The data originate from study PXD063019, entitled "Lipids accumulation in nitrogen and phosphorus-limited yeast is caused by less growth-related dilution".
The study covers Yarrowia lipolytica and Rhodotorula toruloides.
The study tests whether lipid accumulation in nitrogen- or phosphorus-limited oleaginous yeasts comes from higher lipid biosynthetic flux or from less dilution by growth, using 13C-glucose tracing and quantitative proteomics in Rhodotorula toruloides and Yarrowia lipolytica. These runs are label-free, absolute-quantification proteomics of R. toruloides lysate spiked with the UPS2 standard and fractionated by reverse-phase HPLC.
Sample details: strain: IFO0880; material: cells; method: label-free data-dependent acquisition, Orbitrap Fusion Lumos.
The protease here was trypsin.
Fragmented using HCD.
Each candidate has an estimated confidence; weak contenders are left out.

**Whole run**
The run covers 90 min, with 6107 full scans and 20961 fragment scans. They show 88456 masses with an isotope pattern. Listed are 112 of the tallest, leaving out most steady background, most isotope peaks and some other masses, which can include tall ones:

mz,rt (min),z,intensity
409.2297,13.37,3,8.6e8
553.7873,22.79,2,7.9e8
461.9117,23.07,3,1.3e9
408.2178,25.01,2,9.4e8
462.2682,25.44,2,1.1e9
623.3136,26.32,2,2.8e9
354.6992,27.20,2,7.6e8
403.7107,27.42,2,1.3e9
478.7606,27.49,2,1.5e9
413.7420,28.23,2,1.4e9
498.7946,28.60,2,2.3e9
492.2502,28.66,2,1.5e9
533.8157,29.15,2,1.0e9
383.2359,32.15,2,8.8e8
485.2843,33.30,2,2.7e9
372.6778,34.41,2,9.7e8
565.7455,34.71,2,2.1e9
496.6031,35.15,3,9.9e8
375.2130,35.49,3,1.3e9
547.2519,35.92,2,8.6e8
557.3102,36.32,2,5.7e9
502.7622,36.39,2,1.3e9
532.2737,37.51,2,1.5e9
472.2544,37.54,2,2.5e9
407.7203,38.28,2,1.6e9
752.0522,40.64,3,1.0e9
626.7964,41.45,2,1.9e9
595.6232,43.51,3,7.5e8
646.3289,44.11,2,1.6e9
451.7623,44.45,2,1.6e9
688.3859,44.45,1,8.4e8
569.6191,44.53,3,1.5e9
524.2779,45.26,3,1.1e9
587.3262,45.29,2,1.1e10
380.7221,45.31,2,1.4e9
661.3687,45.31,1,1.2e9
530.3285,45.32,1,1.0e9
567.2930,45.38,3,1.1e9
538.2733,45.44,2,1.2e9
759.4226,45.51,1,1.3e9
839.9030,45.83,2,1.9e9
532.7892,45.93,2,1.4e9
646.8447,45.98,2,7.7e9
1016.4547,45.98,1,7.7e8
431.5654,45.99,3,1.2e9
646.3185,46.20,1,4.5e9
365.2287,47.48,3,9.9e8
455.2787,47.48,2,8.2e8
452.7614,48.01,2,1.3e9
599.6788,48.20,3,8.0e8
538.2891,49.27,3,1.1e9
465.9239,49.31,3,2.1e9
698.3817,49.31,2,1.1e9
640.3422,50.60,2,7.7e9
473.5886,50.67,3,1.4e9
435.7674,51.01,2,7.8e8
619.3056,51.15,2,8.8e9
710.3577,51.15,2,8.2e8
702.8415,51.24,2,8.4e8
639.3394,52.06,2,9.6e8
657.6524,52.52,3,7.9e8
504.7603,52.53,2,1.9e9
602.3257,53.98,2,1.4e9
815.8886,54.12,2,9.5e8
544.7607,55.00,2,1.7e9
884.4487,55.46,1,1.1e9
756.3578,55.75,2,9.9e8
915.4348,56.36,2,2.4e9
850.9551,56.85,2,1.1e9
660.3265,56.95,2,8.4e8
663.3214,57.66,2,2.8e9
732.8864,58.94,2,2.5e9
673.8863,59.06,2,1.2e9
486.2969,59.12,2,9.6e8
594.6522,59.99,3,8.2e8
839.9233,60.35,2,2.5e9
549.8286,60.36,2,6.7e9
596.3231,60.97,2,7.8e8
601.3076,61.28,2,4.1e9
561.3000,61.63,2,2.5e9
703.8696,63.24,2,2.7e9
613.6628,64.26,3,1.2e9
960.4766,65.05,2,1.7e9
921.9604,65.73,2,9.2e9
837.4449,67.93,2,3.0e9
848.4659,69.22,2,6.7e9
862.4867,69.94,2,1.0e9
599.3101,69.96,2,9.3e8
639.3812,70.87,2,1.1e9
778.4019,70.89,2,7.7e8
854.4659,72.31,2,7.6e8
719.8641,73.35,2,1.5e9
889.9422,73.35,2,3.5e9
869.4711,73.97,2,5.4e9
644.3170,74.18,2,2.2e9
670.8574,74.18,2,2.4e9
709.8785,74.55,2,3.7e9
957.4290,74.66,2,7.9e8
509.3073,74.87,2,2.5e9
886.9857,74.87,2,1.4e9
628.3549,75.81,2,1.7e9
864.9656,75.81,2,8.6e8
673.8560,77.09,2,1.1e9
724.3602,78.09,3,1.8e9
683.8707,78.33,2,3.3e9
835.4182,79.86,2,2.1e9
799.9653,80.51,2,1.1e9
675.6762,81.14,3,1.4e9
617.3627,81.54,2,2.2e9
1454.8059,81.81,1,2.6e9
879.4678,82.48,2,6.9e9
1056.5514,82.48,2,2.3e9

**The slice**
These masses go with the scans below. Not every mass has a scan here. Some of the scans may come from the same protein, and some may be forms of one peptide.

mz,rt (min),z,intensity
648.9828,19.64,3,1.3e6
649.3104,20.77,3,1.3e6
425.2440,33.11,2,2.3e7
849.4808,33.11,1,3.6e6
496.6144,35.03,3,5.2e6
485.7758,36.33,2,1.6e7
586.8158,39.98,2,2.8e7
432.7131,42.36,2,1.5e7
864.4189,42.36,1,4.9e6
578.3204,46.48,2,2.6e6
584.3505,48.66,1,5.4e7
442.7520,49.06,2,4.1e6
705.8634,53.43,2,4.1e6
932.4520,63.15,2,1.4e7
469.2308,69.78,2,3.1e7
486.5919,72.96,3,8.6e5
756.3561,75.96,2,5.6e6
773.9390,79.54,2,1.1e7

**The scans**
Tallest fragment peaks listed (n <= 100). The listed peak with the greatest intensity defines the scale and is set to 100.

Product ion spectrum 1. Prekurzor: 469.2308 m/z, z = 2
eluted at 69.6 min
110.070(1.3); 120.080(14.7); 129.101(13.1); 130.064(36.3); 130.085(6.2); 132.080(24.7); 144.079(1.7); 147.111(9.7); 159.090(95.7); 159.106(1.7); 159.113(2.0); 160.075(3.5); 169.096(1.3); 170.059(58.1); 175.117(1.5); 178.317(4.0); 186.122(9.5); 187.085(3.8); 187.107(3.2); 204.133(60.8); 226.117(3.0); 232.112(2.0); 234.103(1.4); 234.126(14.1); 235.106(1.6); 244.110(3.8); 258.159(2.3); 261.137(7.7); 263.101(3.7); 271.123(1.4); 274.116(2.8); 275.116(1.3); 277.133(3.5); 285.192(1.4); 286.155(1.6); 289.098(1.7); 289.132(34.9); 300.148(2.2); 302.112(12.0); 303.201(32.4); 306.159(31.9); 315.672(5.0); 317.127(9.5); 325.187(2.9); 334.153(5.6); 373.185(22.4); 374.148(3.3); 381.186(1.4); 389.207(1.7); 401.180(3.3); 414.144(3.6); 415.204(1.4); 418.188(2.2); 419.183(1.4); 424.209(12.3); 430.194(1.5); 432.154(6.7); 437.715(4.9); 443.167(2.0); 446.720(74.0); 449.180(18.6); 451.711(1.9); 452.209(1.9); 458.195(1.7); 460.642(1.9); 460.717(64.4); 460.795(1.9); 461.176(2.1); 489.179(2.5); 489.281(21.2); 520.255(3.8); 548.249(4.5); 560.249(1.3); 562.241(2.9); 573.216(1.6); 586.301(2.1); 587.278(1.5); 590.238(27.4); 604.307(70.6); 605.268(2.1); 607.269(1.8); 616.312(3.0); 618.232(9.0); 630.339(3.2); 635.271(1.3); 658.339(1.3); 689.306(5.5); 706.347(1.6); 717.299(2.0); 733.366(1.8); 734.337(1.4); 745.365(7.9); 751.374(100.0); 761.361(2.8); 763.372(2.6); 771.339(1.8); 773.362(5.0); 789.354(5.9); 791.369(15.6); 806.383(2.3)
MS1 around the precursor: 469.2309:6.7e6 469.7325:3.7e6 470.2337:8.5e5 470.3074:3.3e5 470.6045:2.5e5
Fragment annotation:
  147.11 y1 +K
  204.13 y2 +G
  303.20 y3 +V
  489.28 y4 +W
  604.31 y5 +D
  751.37 y6 +F
  334.15 b2 +WF
  449.18 b3 +D
  734.34 b5 +WV
  129.10 y1-H2O
  130.09 y1-NH3
  186.12 y2-H2O
  187.11 y2-NH3
  285.19 y3-H2O
  586.30 y5-H2O
  587.28 y5-NH3
  733.37 y6-H2O
  306.16 a2
  460.72 precursor-NH3++
  235.11 internal FD-CO
  258.16 internal WV-CO
  263.10 internal FD
  274.12 internal DW-CO
  286.16 internal WV
  302.11 internal DW
  401.18 internal DWV
  548.25 internal FDWV
  120.08 Imm-F
  159.09 Imm-W
ID: WFDWVGK (prob. 0.99)
Protein: Zinc-binding oxidoreductase (Rt10032_c05g2342, A0A511KEC5)

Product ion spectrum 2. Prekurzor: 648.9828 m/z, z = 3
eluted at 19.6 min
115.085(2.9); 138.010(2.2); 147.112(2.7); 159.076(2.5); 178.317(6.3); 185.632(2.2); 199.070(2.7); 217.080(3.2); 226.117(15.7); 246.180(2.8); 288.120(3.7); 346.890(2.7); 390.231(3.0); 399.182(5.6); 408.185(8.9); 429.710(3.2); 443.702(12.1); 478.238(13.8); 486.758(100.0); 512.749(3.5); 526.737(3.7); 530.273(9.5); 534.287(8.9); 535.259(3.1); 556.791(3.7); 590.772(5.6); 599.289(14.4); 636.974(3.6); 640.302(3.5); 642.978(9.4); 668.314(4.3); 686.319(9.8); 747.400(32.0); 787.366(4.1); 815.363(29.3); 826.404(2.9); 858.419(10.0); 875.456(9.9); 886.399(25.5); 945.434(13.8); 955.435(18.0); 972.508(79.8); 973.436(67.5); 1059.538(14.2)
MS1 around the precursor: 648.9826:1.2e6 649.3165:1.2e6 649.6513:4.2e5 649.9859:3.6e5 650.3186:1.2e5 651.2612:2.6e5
Fragment annotation:
  147.11 y1 +K
  246.18 y2 +V
  390.23 y4 +GS
  534.29 y6 +GS
  747.40 y8 +VN
  875.46 y9 +Q
  972.51 y10 +P
  486.76 y10++
  1059.54 y11 +S
  530.27 y11++
  599.29 b6
  686.32 b7 +S
  815.36 b8 +E
  408.19 b8++
  886.40 b9 +A
  443.70 b9++
  973.44 b10 +S
  556.79 y12-H2O++
  668.31 b7-H2O
  399.18 b8-H2O++
  526.74 b11-H2O++
  590.77 b12-H2O++
  640.30 b13-H2O++
  787.37 a8
  945.43 a10
  642.98 precursor-H2O+++
  159.08 internal AS
  199.07 internal SE-H2O
  217.08 internal SE
  226.12 internal PQ
  288.12 internal ASE
ID: ERANGASEASPQVNGSGSVK (prob. 0.99)
Protein: RNA helicase (FGENESH: predicted gene_14.1, A0A0K3CQ33)

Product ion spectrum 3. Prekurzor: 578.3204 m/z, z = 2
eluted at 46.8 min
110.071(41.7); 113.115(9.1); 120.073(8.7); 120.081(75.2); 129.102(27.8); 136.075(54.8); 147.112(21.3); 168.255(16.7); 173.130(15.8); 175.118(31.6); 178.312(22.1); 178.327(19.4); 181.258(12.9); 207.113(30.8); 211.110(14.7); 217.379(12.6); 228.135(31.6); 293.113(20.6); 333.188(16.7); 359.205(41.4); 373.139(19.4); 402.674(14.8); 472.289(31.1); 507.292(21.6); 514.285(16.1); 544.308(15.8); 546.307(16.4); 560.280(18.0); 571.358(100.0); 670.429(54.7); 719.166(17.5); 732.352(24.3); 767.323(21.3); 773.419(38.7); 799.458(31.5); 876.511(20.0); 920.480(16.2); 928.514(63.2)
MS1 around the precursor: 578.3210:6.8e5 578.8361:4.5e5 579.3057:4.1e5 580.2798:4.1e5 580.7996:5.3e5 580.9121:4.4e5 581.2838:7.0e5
Fragment annotation:
  175.12 y1 +R
  359.21 y3 +PS
  472.29 y4 +L
  571.36 y5 +V
  670.43 y6 +V
  928.51 y8 +EE
  228.14 b2 +IN
  211.11 b2-NH3
  373.14 internal NEE
ID: INEEVVLPSR (prob. 0.99)
Protein: GTPase activating protein (AAT19DRAFT_10181, A0A2T0A022)

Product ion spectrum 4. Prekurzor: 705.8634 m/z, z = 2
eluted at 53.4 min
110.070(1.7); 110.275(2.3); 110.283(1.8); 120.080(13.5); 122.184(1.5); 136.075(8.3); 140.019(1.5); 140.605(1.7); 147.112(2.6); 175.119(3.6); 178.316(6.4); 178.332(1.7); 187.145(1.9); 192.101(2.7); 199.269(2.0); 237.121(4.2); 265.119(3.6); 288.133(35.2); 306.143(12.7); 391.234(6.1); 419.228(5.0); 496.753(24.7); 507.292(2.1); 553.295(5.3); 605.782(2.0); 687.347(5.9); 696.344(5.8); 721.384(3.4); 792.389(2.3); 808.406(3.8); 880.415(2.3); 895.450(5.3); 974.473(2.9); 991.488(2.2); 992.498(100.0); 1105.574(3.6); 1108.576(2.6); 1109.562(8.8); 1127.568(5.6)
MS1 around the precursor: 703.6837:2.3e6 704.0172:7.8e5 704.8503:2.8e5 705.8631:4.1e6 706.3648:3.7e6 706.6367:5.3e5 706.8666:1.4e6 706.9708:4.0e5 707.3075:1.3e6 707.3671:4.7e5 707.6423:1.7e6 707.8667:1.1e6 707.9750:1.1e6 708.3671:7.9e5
Fragment annotation:
  175.12 y1 +R
  721.38 y7
  808.41 y8 +S
  895.45 y9 +S
  992.50 y10 +P
  496.75 y10++
  1105.57 y11 +L
  553.30 y11++
  306.14 b3 +ASF
  419.23 b4 +L
  288.13 b3-H2O
  391.23 a4
  120.08 Imm-F
ID: ASFLPSSSSTALSR (prob. 0.90)
Protein: GTPase activating protein (AAT19DRAFT_10181, A0A2T0A022)

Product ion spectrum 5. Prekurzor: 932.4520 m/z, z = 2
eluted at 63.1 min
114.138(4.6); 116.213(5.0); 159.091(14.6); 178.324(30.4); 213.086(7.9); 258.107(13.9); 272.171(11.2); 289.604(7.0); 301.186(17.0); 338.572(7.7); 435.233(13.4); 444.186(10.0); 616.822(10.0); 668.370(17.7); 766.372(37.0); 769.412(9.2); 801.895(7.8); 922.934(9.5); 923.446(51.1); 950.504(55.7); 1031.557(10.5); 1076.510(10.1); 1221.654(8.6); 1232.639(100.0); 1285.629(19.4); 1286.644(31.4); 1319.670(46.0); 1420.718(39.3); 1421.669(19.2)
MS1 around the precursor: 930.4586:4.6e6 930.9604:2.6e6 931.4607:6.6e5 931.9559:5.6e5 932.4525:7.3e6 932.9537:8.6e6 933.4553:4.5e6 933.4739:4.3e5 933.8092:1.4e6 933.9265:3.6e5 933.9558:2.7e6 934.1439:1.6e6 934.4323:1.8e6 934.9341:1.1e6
Fragment annotation:
  435.23 y3 +PYR
  950.50 y8
  1232.64 y11 +PNA
  616.82 y11++
  1319.67 y12 +S
  1420.72 y13 +T
  258.11 b2 +QE
  444.19 b3 +W
  923.45 precursor-H2O++
  159.09 Imm-W
ID: QEWTSPNAPAYLAPYR (prob. 0.90)
Protein: GTPase activating protein (AAT19DRAFT_10181, A0A2T0A022)

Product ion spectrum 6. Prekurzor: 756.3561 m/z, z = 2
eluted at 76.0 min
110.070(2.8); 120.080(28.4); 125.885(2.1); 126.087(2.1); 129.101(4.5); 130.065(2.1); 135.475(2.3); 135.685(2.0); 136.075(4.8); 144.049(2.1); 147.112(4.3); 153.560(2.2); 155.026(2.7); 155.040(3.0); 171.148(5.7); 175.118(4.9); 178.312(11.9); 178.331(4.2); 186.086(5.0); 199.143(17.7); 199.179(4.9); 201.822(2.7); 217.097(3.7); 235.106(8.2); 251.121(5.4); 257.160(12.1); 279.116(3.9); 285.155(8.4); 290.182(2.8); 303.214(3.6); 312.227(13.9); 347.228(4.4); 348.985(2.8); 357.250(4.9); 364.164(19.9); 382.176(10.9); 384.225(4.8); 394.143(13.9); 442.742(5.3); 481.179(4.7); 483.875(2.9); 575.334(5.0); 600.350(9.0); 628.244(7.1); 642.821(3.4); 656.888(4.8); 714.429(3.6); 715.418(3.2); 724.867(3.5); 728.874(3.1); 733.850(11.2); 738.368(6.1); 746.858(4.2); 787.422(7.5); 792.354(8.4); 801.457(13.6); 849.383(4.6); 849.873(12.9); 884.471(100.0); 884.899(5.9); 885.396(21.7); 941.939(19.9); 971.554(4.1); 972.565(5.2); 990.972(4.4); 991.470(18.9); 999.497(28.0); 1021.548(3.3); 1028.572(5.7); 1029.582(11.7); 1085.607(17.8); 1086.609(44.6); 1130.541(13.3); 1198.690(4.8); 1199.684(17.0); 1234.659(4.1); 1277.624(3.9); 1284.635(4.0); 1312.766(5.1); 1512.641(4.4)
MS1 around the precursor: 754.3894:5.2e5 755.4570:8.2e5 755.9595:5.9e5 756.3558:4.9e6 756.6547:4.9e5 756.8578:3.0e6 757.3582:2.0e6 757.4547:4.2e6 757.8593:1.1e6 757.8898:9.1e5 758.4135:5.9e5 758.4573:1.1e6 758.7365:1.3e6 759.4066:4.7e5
Fragment annotation:
  147.11 y1 +K
  347.23 y3 +SI
  575.33 y5 +VE
  787.42 y7 +PD
  884.47 y8 +P
  442.74 y8++
  999.50 y9 +D
  1130.54 y10 +M
  1277.62 y11 +F
  235.11 b2 +FS
  382.18 b3 +F
  628.24 b5 +MD
  129.10 y1-H2O
  217.10 b2-H2O
  364.16 b3-H2O
  394.14 internal FMD
  481.18 internal SFMD
  120.08 Imm-F
ID: FSFMDPPDVESIK (prob. 0.99)
Protein: RNA helicase (FGENESH: predicted gene_14.1, A0A0K3CQ33)

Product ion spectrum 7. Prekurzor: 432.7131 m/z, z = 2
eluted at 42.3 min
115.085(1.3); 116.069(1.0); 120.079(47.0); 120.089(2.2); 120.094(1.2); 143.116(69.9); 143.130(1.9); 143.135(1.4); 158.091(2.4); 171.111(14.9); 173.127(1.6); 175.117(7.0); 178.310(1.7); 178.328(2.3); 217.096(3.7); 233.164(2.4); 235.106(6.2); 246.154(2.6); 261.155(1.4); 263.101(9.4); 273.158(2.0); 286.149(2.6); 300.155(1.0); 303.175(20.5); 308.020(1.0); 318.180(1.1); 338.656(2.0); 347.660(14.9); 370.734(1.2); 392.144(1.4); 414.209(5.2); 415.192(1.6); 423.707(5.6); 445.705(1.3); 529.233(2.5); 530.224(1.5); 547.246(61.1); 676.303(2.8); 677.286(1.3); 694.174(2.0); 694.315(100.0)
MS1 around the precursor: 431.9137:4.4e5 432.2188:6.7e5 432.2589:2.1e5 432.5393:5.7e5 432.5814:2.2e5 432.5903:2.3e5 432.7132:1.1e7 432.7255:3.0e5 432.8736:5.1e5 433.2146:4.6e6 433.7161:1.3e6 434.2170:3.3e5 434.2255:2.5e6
Fragment annotation:
  175.12 y1 +R
  246.15 y2 +A
  303.18 y3 +G
  547.25 y5 +DE
  694.32 y6 +F
  347.66 y6++
  171.11 b2 +GL
  318.18 b3 +F
  158.09 y1-NH3
  286.15 y3-NH3
  414.21 y4-H2O
  529.23 y5-H2O
  530.22 y5-NH3
  676.30 y6-H2O
  677.29 y6-NH3
  338.66 y6-H2O++
  415.19 b4-H2O
  143.12 a2
  423.71 precursor-H2O++
  235.11 internal FD-CO
  263.10 internal FD
  392.14 internal FDE
  120.08 Imm-F
ID: GLFDEGAR (prob. 0.99)
Protein: BY PROTMAP: gi|472588103|gb|EMS25575.1| nucleolar protein Nop52 variant [Rhodosporidium toruloides NP11] gi|647403620|emb|CDR49718.1| RHTO0S30e00936g1_1 [Rhodosporidium toruloides] (FGENESH: predicted gene_8.3, A0A0K3CI43)

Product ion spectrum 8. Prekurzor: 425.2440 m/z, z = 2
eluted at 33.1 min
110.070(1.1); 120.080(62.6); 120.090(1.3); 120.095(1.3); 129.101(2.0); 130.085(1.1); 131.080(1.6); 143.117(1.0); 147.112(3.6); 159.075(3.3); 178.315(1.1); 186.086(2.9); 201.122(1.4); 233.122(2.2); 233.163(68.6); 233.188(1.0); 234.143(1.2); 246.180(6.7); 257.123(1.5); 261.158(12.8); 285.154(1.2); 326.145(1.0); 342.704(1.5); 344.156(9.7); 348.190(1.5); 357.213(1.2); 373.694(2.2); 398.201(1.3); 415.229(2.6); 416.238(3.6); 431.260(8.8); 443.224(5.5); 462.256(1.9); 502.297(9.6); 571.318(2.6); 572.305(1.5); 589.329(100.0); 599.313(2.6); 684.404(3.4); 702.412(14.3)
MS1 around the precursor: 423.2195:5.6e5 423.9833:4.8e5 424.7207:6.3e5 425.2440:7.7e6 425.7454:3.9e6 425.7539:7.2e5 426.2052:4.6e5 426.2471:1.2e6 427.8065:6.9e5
Fragment annotation:
  147.11 y1 +K
  246.18 y2 +V
  431.26 y4 +GQ
  502.30 y5 +A
  589.33 y6 +S
  702.41 y7 +L
  261.16 b2 +FL
  348.19 b3 +S
  129.10 y1-H2O
  130.09 y1-NH3
  357.21 y3-NH3
  571.32 y6-H2O
  572.31 y6-NH3
  684.40 y7-H2O
  342.70 y7-H2O++
  233.16 a2
  416.24 precursor-H2O++
  131.08 internal SA-CO
  159.08 internal SA
  186.09 internal GQ
  201.12 internal LS
  257.12 internal AGQ
  285.15 internal GQV
  344.16 internal SAGQ
  120.08 Imm-F
ID: FLSAGQVK (prob. 0.99)
Protein: BY PROTMAP: gi|472588103|gb|EMS25575.1| nucleolar protein Nop52 variant [Rhodosporidium toruloides NP11] gi|647403620|emb|CDR49718.1| RHTO0S30e00936g1_1 [Rhodosporidium toruloides] (FGENESH: predicted gene_8.3, A0A0K3CI43)

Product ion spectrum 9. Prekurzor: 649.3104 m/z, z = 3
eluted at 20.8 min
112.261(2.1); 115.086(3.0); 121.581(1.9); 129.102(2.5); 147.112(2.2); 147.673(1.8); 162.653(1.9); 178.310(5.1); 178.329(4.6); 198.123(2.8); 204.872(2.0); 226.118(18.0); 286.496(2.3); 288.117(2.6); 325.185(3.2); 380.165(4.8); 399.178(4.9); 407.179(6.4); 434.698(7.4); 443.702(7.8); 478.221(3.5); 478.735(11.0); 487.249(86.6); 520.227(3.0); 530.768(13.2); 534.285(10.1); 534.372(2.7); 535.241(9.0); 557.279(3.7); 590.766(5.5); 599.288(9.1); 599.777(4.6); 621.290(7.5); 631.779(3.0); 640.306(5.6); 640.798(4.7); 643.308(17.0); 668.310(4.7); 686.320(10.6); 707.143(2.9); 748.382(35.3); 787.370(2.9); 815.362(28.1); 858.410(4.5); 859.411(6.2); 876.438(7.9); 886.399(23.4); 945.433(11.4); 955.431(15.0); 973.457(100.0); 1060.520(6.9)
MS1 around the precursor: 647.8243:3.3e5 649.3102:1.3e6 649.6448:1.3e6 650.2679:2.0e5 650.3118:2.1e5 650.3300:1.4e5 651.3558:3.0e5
Against scan 2, this peptide measures about 0.98 Da heavier. Recurring here: that scan's b6, b7, b8, b9, b9++, y1 and y6. Moved by the same mass, divided by the ion's charge: that scan's y8 to 748.38, y9 to 876.44, y10++ to 487.25, y11 to 1060.52, y11++ to 530.77.
Fragment annotation:
  147.11 y1 +K
  534.29 y6
  748.38 y8 +VN[Deamidated]
  876.44 y9 +Q
  487.25 y10++ +P
  1060.52 y11 +S
  530.77 y11++
  599.29 b6
  686.32 b7 +S
  815.36 b8 +E
  886.40 b9 +A
  443.70 b9++
  599.78 b12++ +SPQ
  129.10 y1-H2O
  859.41 y9-NH3
  478.74 y10-NH3++
  557.28 y12-H2O++
  668.31 b7-H2O
  399.18 b8-H2O++
  434.70 b9-H2O++
  590.77 b12-H2O++
  640.31 b13-H2O++
  640.80 b13-NH3++
  787.37 a8
  858.41 a9
  643.31 precursor-H2O+++
  973.46 precursor++
  198.12 internal PQ-CO
  226.12 internal PQ
  288.12 internal ASE
  325.19 internal PQV
ID: ERANGASEASPQVN[Deamidated]GSGSVK (prob. 0.85); alternatively another sequence or form (prob. 0.15)
Protein: RNA helicase (FGENESH: predicted gene_14.1, A0A0K3CQ33)

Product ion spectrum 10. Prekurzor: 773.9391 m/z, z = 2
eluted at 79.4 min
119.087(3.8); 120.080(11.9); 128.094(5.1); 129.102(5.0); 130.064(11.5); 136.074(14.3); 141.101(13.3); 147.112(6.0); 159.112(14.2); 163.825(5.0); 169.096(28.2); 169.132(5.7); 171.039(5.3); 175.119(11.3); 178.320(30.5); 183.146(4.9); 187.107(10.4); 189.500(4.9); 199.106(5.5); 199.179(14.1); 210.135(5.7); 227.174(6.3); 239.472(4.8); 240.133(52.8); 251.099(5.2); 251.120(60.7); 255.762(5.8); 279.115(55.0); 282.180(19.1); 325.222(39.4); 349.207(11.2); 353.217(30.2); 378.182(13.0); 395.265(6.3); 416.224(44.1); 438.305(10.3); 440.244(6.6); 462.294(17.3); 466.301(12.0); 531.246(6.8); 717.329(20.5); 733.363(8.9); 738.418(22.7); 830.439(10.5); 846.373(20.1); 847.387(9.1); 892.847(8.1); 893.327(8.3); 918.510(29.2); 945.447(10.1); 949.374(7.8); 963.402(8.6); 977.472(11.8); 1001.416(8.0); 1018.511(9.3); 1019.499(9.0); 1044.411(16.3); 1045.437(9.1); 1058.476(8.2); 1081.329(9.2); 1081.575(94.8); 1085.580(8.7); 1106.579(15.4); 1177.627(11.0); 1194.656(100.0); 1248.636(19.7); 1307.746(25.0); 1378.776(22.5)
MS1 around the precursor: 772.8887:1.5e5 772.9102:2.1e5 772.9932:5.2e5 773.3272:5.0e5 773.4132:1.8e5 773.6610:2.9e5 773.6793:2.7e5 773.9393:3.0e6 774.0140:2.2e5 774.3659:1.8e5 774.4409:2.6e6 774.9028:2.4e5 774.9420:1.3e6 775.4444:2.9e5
Fragment annotation:
  147.11 y1 +K
  349.21 y3 +TT
  462.29 y4 +L
  918.51 y8
  1081.58 y9 +Y
  1194.66 y10 +I
  1307.75 y11 +I
  1378.78 y12 +A
  738.42 y13++ +P
  169.10 b2 +AP
  240.13 b3 +A
  353.22 b4 +I
  466.30 b5 +I
  1085.58 b10
  129.10 y1-H2O
  1177.63 y10-NH3
  141.10 a2
  325.22 a4
  438.31 a5
  199.18 internal II-CO
  227.17 internal II
  282.18 internal PAI
  395.27 internal PAII
  136.07 Imm-Y
ID: APAIIYDELVLTTK (prob. 0.99)
Protein: RNA helicase (FGENESH: predicted gene_14.1, A0A0K3CQ33)

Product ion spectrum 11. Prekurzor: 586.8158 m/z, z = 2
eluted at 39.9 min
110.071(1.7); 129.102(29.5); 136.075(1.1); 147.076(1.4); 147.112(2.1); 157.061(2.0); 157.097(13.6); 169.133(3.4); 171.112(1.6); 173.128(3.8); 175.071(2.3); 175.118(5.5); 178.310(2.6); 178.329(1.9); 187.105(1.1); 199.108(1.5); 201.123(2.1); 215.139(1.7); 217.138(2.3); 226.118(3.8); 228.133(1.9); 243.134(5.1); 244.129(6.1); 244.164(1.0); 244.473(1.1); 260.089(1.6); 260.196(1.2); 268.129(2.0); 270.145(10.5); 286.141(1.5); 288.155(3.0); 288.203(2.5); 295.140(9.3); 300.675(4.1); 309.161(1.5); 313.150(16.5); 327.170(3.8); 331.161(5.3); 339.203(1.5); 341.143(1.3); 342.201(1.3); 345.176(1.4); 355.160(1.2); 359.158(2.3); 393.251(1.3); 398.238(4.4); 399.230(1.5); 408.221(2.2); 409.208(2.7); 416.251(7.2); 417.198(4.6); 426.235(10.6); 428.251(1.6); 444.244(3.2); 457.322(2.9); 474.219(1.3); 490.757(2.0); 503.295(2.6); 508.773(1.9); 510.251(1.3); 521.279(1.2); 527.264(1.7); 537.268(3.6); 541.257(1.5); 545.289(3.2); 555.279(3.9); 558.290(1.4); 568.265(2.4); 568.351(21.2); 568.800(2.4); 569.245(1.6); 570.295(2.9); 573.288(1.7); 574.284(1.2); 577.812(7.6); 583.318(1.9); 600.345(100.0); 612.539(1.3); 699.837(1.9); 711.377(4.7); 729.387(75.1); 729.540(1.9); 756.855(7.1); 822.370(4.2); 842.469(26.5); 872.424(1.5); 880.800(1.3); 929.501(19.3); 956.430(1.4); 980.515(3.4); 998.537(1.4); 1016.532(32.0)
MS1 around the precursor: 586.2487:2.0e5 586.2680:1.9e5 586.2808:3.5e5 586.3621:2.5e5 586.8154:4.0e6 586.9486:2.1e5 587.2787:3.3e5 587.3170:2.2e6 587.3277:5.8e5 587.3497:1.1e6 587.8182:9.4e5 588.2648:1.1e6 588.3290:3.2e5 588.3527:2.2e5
Fragment annotation:
  175.12 y1 +R
  288.20 y2 +I
  503.30 y4 +SQ
  600.35 y5 +P
  300.68 y5++
  729.39 y6 +E
  842.47 y7 +I
  929.50 y8 +S
  1016.53 y9 +S
  508.77 y9++
  157.10 b2 +GV
  244.13 b3 +S
  331.16 b4 +S
  444.24 b5 +I
  573.29 b6 +E
  399.23 y3-NH3
  583.32 y5-NH3
  711.38 y6-H2O
  998.54 y9-H2O
  226.12 b3-H2O
  313.15 b4-H2O
  426.24 b5-H2O
  555.28 b6-H2O
  980.52 b10-H2O
  129.10 a2
  416.25 a5
  545.29 a6
  577.81 precursor-H2O++
  147.08 internal SS-CO
  157.06 internal SS-H2O
  173.13 internal SI-CO
  175.07 internal SS
  201.12 internal SI
  215.14 internal IE-CO
  243.13 internal IE
  270.15 internal SSI-H2O
  288.16 internal SSI
  417.20 internal SSIE
ID: GVSSIEPSQIR (prob. 0.99)
Protein: RNA helicase (FGENESH: predicted gene_14.1, A0A0K3CQ33)

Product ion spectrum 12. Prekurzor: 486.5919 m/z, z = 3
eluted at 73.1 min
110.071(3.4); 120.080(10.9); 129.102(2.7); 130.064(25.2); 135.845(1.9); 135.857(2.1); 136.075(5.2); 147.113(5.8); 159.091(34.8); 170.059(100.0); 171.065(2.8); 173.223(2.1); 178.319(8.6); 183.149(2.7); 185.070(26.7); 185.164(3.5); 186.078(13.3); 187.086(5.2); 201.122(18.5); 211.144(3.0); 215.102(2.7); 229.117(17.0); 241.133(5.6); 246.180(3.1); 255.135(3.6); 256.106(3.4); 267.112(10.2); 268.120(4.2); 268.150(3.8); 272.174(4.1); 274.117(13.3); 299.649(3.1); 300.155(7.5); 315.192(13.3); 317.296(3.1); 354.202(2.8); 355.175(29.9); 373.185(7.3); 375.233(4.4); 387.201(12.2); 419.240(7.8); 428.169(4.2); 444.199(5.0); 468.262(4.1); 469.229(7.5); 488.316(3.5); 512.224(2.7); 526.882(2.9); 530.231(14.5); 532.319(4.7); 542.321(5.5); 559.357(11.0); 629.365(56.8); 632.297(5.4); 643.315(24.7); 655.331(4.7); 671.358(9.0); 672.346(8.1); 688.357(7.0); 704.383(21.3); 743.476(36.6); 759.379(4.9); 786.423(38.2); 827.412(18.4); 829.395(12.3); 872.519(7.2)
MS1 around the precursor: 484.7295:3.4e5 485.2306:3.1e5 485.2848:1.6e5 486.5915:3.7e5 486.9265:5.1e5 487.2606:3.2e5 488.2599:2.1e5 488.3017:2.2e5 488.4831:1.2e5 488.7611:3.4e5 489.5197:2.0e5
Fragment annotation:
  272.17 y2 +PR
  419.24 y3 +F
  532.32 y4 +L
  315.19 y5++ +P
  530.23 b5
  643.32 b6 +L
  829.40 b7 +W
  512.22 b5-H2O
  120.08 Imm-F
  159.09 Imm-W
ID: SRGNDLWPLFPR (prob. 0.99)
Protein: Uncharacterized protein conserved in bacteria (DUF2237)-domain containing protein (AAT19DRAFT_13185, A0A2T0ADU2)

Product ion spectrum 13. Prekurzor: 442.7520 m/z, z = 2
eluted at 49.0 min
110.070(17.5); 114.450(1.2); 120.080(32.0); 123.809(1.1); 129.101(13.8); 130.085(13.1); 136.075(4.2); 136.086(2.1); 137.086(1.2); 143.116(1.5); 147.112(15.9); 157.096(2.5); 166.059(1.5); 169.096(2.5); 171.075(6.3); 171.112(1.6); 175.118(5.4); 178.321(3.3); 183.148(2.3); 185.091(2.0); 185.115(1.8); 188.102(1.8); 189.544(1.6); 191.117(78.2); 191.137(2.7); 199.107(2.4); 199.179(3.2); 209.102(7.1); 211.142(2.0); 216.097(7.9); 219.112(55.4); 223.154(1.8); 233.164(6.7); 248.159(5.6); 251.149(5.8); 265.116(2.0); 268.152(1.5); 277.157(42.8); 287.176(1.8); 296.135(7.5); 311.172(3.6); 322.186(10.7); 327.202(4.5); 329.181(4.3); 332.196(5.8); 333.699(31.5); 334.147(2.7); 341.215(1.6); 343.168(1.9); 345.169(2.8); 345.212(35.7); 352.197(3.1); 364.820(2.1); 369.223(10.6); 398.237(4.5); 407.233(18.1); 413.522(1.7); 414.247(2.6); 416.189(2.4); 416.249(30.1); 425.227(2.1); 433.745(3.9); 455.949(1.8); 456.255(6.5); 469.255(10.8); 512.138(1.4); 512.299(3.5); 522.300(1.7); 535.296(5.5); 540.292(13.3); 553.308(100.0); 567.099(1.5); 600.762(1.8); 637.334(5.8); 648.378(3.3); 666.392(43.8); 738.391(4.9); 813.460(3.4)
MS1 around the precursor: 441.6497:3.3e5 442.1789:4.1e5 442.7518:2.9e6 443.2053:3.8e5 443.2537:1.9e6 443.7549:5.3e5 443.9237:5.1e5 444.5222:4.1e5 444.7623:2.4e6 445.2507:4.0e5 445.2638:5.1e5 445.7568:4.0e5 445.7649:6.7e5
Fragment annotation:
  175.12 y1 +R
  369.22 y3 +PP
  456.26 y4 +S
  553.31 y5 +P
  277.16 y5++
  666.39 y6 +L
  333.70 y6++
  813.46 y7 +F
  407.23 y7++
  219.11 b2 +AF
  332.20 b3 +L
  352.20 y3-NH3
  535.30 y5-H2O
  268.15 y5-H2O++
  648.38 y6-H2O
  191.12 a2
  433.75 precursor-H2O++
  157.10 internal PS-CO
  183.15 internal LP-CO
  185.09 internal PS
  211.14 internal LP
  120.08 Imm-F
ID: AFLPSPPR (prob. 0.99)
Protein: RNA helicase (FGENESH: predicted gene_14.1, A0A0K3CQ33)

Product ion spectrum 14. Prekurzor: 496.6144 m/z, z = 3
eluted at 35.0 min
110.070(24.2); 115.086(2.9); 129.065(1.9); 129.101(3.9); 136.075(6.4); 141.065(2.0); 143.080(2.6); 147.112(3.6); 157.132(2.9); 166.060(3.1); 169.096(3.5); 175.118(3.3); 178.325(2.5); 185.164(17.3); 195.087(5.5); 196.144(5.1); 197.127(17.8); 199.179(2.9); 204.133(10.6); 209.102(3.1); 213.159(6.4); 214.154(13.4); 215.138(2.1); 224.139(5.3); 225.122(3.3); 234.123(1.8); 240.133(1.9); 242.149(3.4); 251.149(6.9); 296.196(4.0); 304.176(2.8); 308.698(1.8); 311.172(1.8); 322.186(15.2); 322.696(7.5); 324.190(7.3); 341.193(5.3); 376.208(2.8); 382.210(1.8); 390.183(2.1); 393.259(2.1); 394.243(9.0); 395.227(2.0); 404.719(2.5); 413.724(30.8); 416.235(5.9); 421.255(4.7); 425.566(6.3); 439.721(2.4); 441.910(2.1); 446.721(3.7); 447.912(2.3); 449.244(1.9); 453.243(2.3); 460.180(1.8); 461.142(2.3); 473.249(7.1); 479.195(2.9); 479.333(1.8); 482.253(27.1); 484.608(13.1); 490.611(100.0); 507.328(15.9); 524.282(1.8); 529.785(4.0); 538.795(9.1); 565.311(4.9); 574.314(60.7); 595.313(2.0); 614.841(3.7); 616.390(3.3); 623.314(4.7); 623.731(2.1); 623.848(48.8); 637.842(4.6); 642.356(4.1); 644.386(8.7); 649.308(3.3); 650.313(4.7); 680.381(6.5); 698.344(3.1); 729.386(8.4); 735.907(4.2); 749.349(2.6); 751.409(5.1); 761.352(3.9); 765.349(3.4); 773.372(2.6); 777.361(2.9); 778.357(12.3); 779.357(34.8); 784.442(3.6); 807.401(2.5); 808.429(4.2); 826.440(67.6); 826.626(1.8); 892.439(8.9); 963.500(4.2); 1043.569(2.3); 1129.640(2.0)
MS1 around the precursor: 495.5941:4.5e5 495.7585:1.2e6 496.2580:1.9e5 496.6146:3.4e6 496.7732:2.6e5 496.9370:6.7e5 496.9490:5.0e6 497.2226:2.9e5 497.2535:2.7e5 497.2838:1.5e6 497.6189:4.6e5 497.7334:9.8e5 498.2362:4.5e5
Fragment annotation:
  147.11 y1 +K
  204.13 y2 +G
  341.19 y3 +H
  642.36 y6 +STL
  729.39 y7 +S
  826.44 y8 +P
  413.72 y8++
  963.50 y9 +H
  482.25 y9++
  538.80 y10++ +I
  574.31 y11++ +A
  623.85 y12++ +V
  416.24 y12+++
  242.15 b2 +QL
  129.10 y1-H2O
  808.43 y8-H2O
  404.72 y8-H2O++
  473.25 y9-H2O++
  529.79 y10-H2O++
  614.84 y12-H2O++
  224.14 b2-H2O
  225.12 b2-NH3
  324.19 b3-NH3
  394.24 b4-H2O
  395.23 b4-NH3
  507.33 b5-H2O
  644.39 b6-H2O
  322.70 b6-H2O++
  1129.64 b11-H2O
  214.15 a2
  490.61 precursor-H2O+++
  185.16 internal LV-CO
  195.09 internal HG
  197.13 internal TL-H2O
  213.16 internal LV
  215.14 internal TL
  251.15 internal IH
  322.19 internal AIH
  421.26 internal VAIH
  623.31 internal PSSTLH
  110.07 Imm-H
ID: QLVAIHPSSTLHGK (prob. 0.99)
Protein: RNA helicase (FGENESH: predicted gene_14.1, A0A0K3CQ33)
Probable second peptide in the scan: AAAPAAAAAAPVHVGDK [z=3] - b2 143.08, b4 311.17, b5 382.21, b6 453.24, b7 524.28, y7 751.41

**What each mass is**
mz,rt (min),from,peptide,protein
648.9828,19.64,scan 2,ERANGASEASPQVNGSGSVK,RNA helicase (A0A0K3CQ33)
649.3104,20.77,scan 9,ERANGASEASPQVN[Deamidated]GSGSVK,RNA helicase (A0A0K3CQ33)
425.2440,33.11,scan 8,FLSAGQVK,BY PROTMAP: gi|472588103|gb|EMS25575.1| nucleolar protein Nop52 variant [Rhodosporidium toruloides NP11] gi|647403620|emb|CDR49718.1| RHTO0S30e00936g1_1 [Rhodosporidium toruloides] (A0A0K3CI43)
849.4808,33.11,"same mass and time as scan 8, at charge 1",FLSAGQVK,BY PROTMAP: gi|472588103|gb|EMS25575.1| nucleolar protein Nop52 variant [Rhodosporidium toruloides NP11] gi|647403620|emb|CDR49718.1| RHTO0S30e00936g1_1 [Rhodosporidium toruloides] (A0A0K3CI43)
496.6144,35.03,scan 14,QLVAIHPSSTLHGK,RNA helicase (A0A0K3CQ33)
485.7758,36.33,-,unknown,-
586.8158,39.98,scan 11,GVSSIEPSQIR,RNA helicase (A0A0K3CQ33)
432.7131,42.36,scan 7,GLFDEGAR,BY PROTMAP: gi|472588103|gb|EMS25575.1| nucleolar protein Nop52 variant [Rhodosporidium toruloides NP11] gi|647403620|emb|CDR49718.1| RHTO0S30e00936g1_1 [Rhodosporidium toruloides] (A0A0K3CI43)
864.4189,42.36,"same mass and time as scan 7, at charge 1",GLFDEGAR,BY PROTMAP: gi|472588103|gb|EMS25575.1| nucleolar protein Nop52 variant [Rhodosporidium toruloides NP11] gi|647403620|emb|CDR49718.1| RHTO0S30e00936g1_1 [Rhodosporidium toruloides] (A0A0K3CI43)
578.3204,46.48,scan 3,INEEVVLPSR,GTPase activating protein (A0A2T0A022)
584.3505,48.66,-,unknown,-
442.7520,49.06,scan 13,AFLPSPPR,RNA helicase (A0A0K3CQ33)
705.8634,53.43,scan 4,ASFLPSSSSTALSR,GTPase activating protein (A0A2T0A022)
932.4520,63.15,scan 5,QEWTSPNAPAYLAPYR,GTPase activating protein (A0A2T0A022)
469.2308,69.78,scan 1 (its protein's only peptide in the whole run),WFDWVGK,Zinc-binding oxidoreductase (A0A511KEC5) (rests on one peptide)
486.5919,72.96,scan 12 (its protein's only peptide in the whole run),SRGNDLWPLFPR,Uncharacterized protein conserved in bacteria (DUF2237)-domain containing protein (A0A2T0ADU2) (rests on one peptide)
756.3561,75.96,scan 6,FSFMDPPDVESIK,RNA helicase (A0A0K3CQ33)
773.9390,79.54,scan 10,APAIIYDELVLTTK,RNA helicase (A0A0K3CQ33)

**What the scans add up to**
- Scans 2, 6, 9, 10, 11, 13 and 14: 6 peptides of RNA helicase (FGENESH: predicted gene_14.1, A0A0K3CQ33). These scans cover residues 71-90, 420-427, 538-550, 732-745, 747-760 and 765-775 of its 787 residues.
- Scans 3, 4 and 5: 3 peptides of GTPase activating protein (AAT19DRAFT_10181, A0A2T0A022). These scans cover residues 592-605, 877-886 and 1161-1176 of its 1694 residues.
- Scans 7 and 8: 2 peptides of BY PROTMAP: gi|472588103|gb|EMS25575.1| nucleolar protein Nop52 variant [Rhodosporidium toruloides NP11] gi|647403620|emb|CDR49718.1| RHTO0S30e00936g1_1 [Rhodosporidium toruloides] (FGENESH: predicted gene_8.3, A0A0K3CI43). These scans cover residues 58-65 and 345-352 of its 375 residues.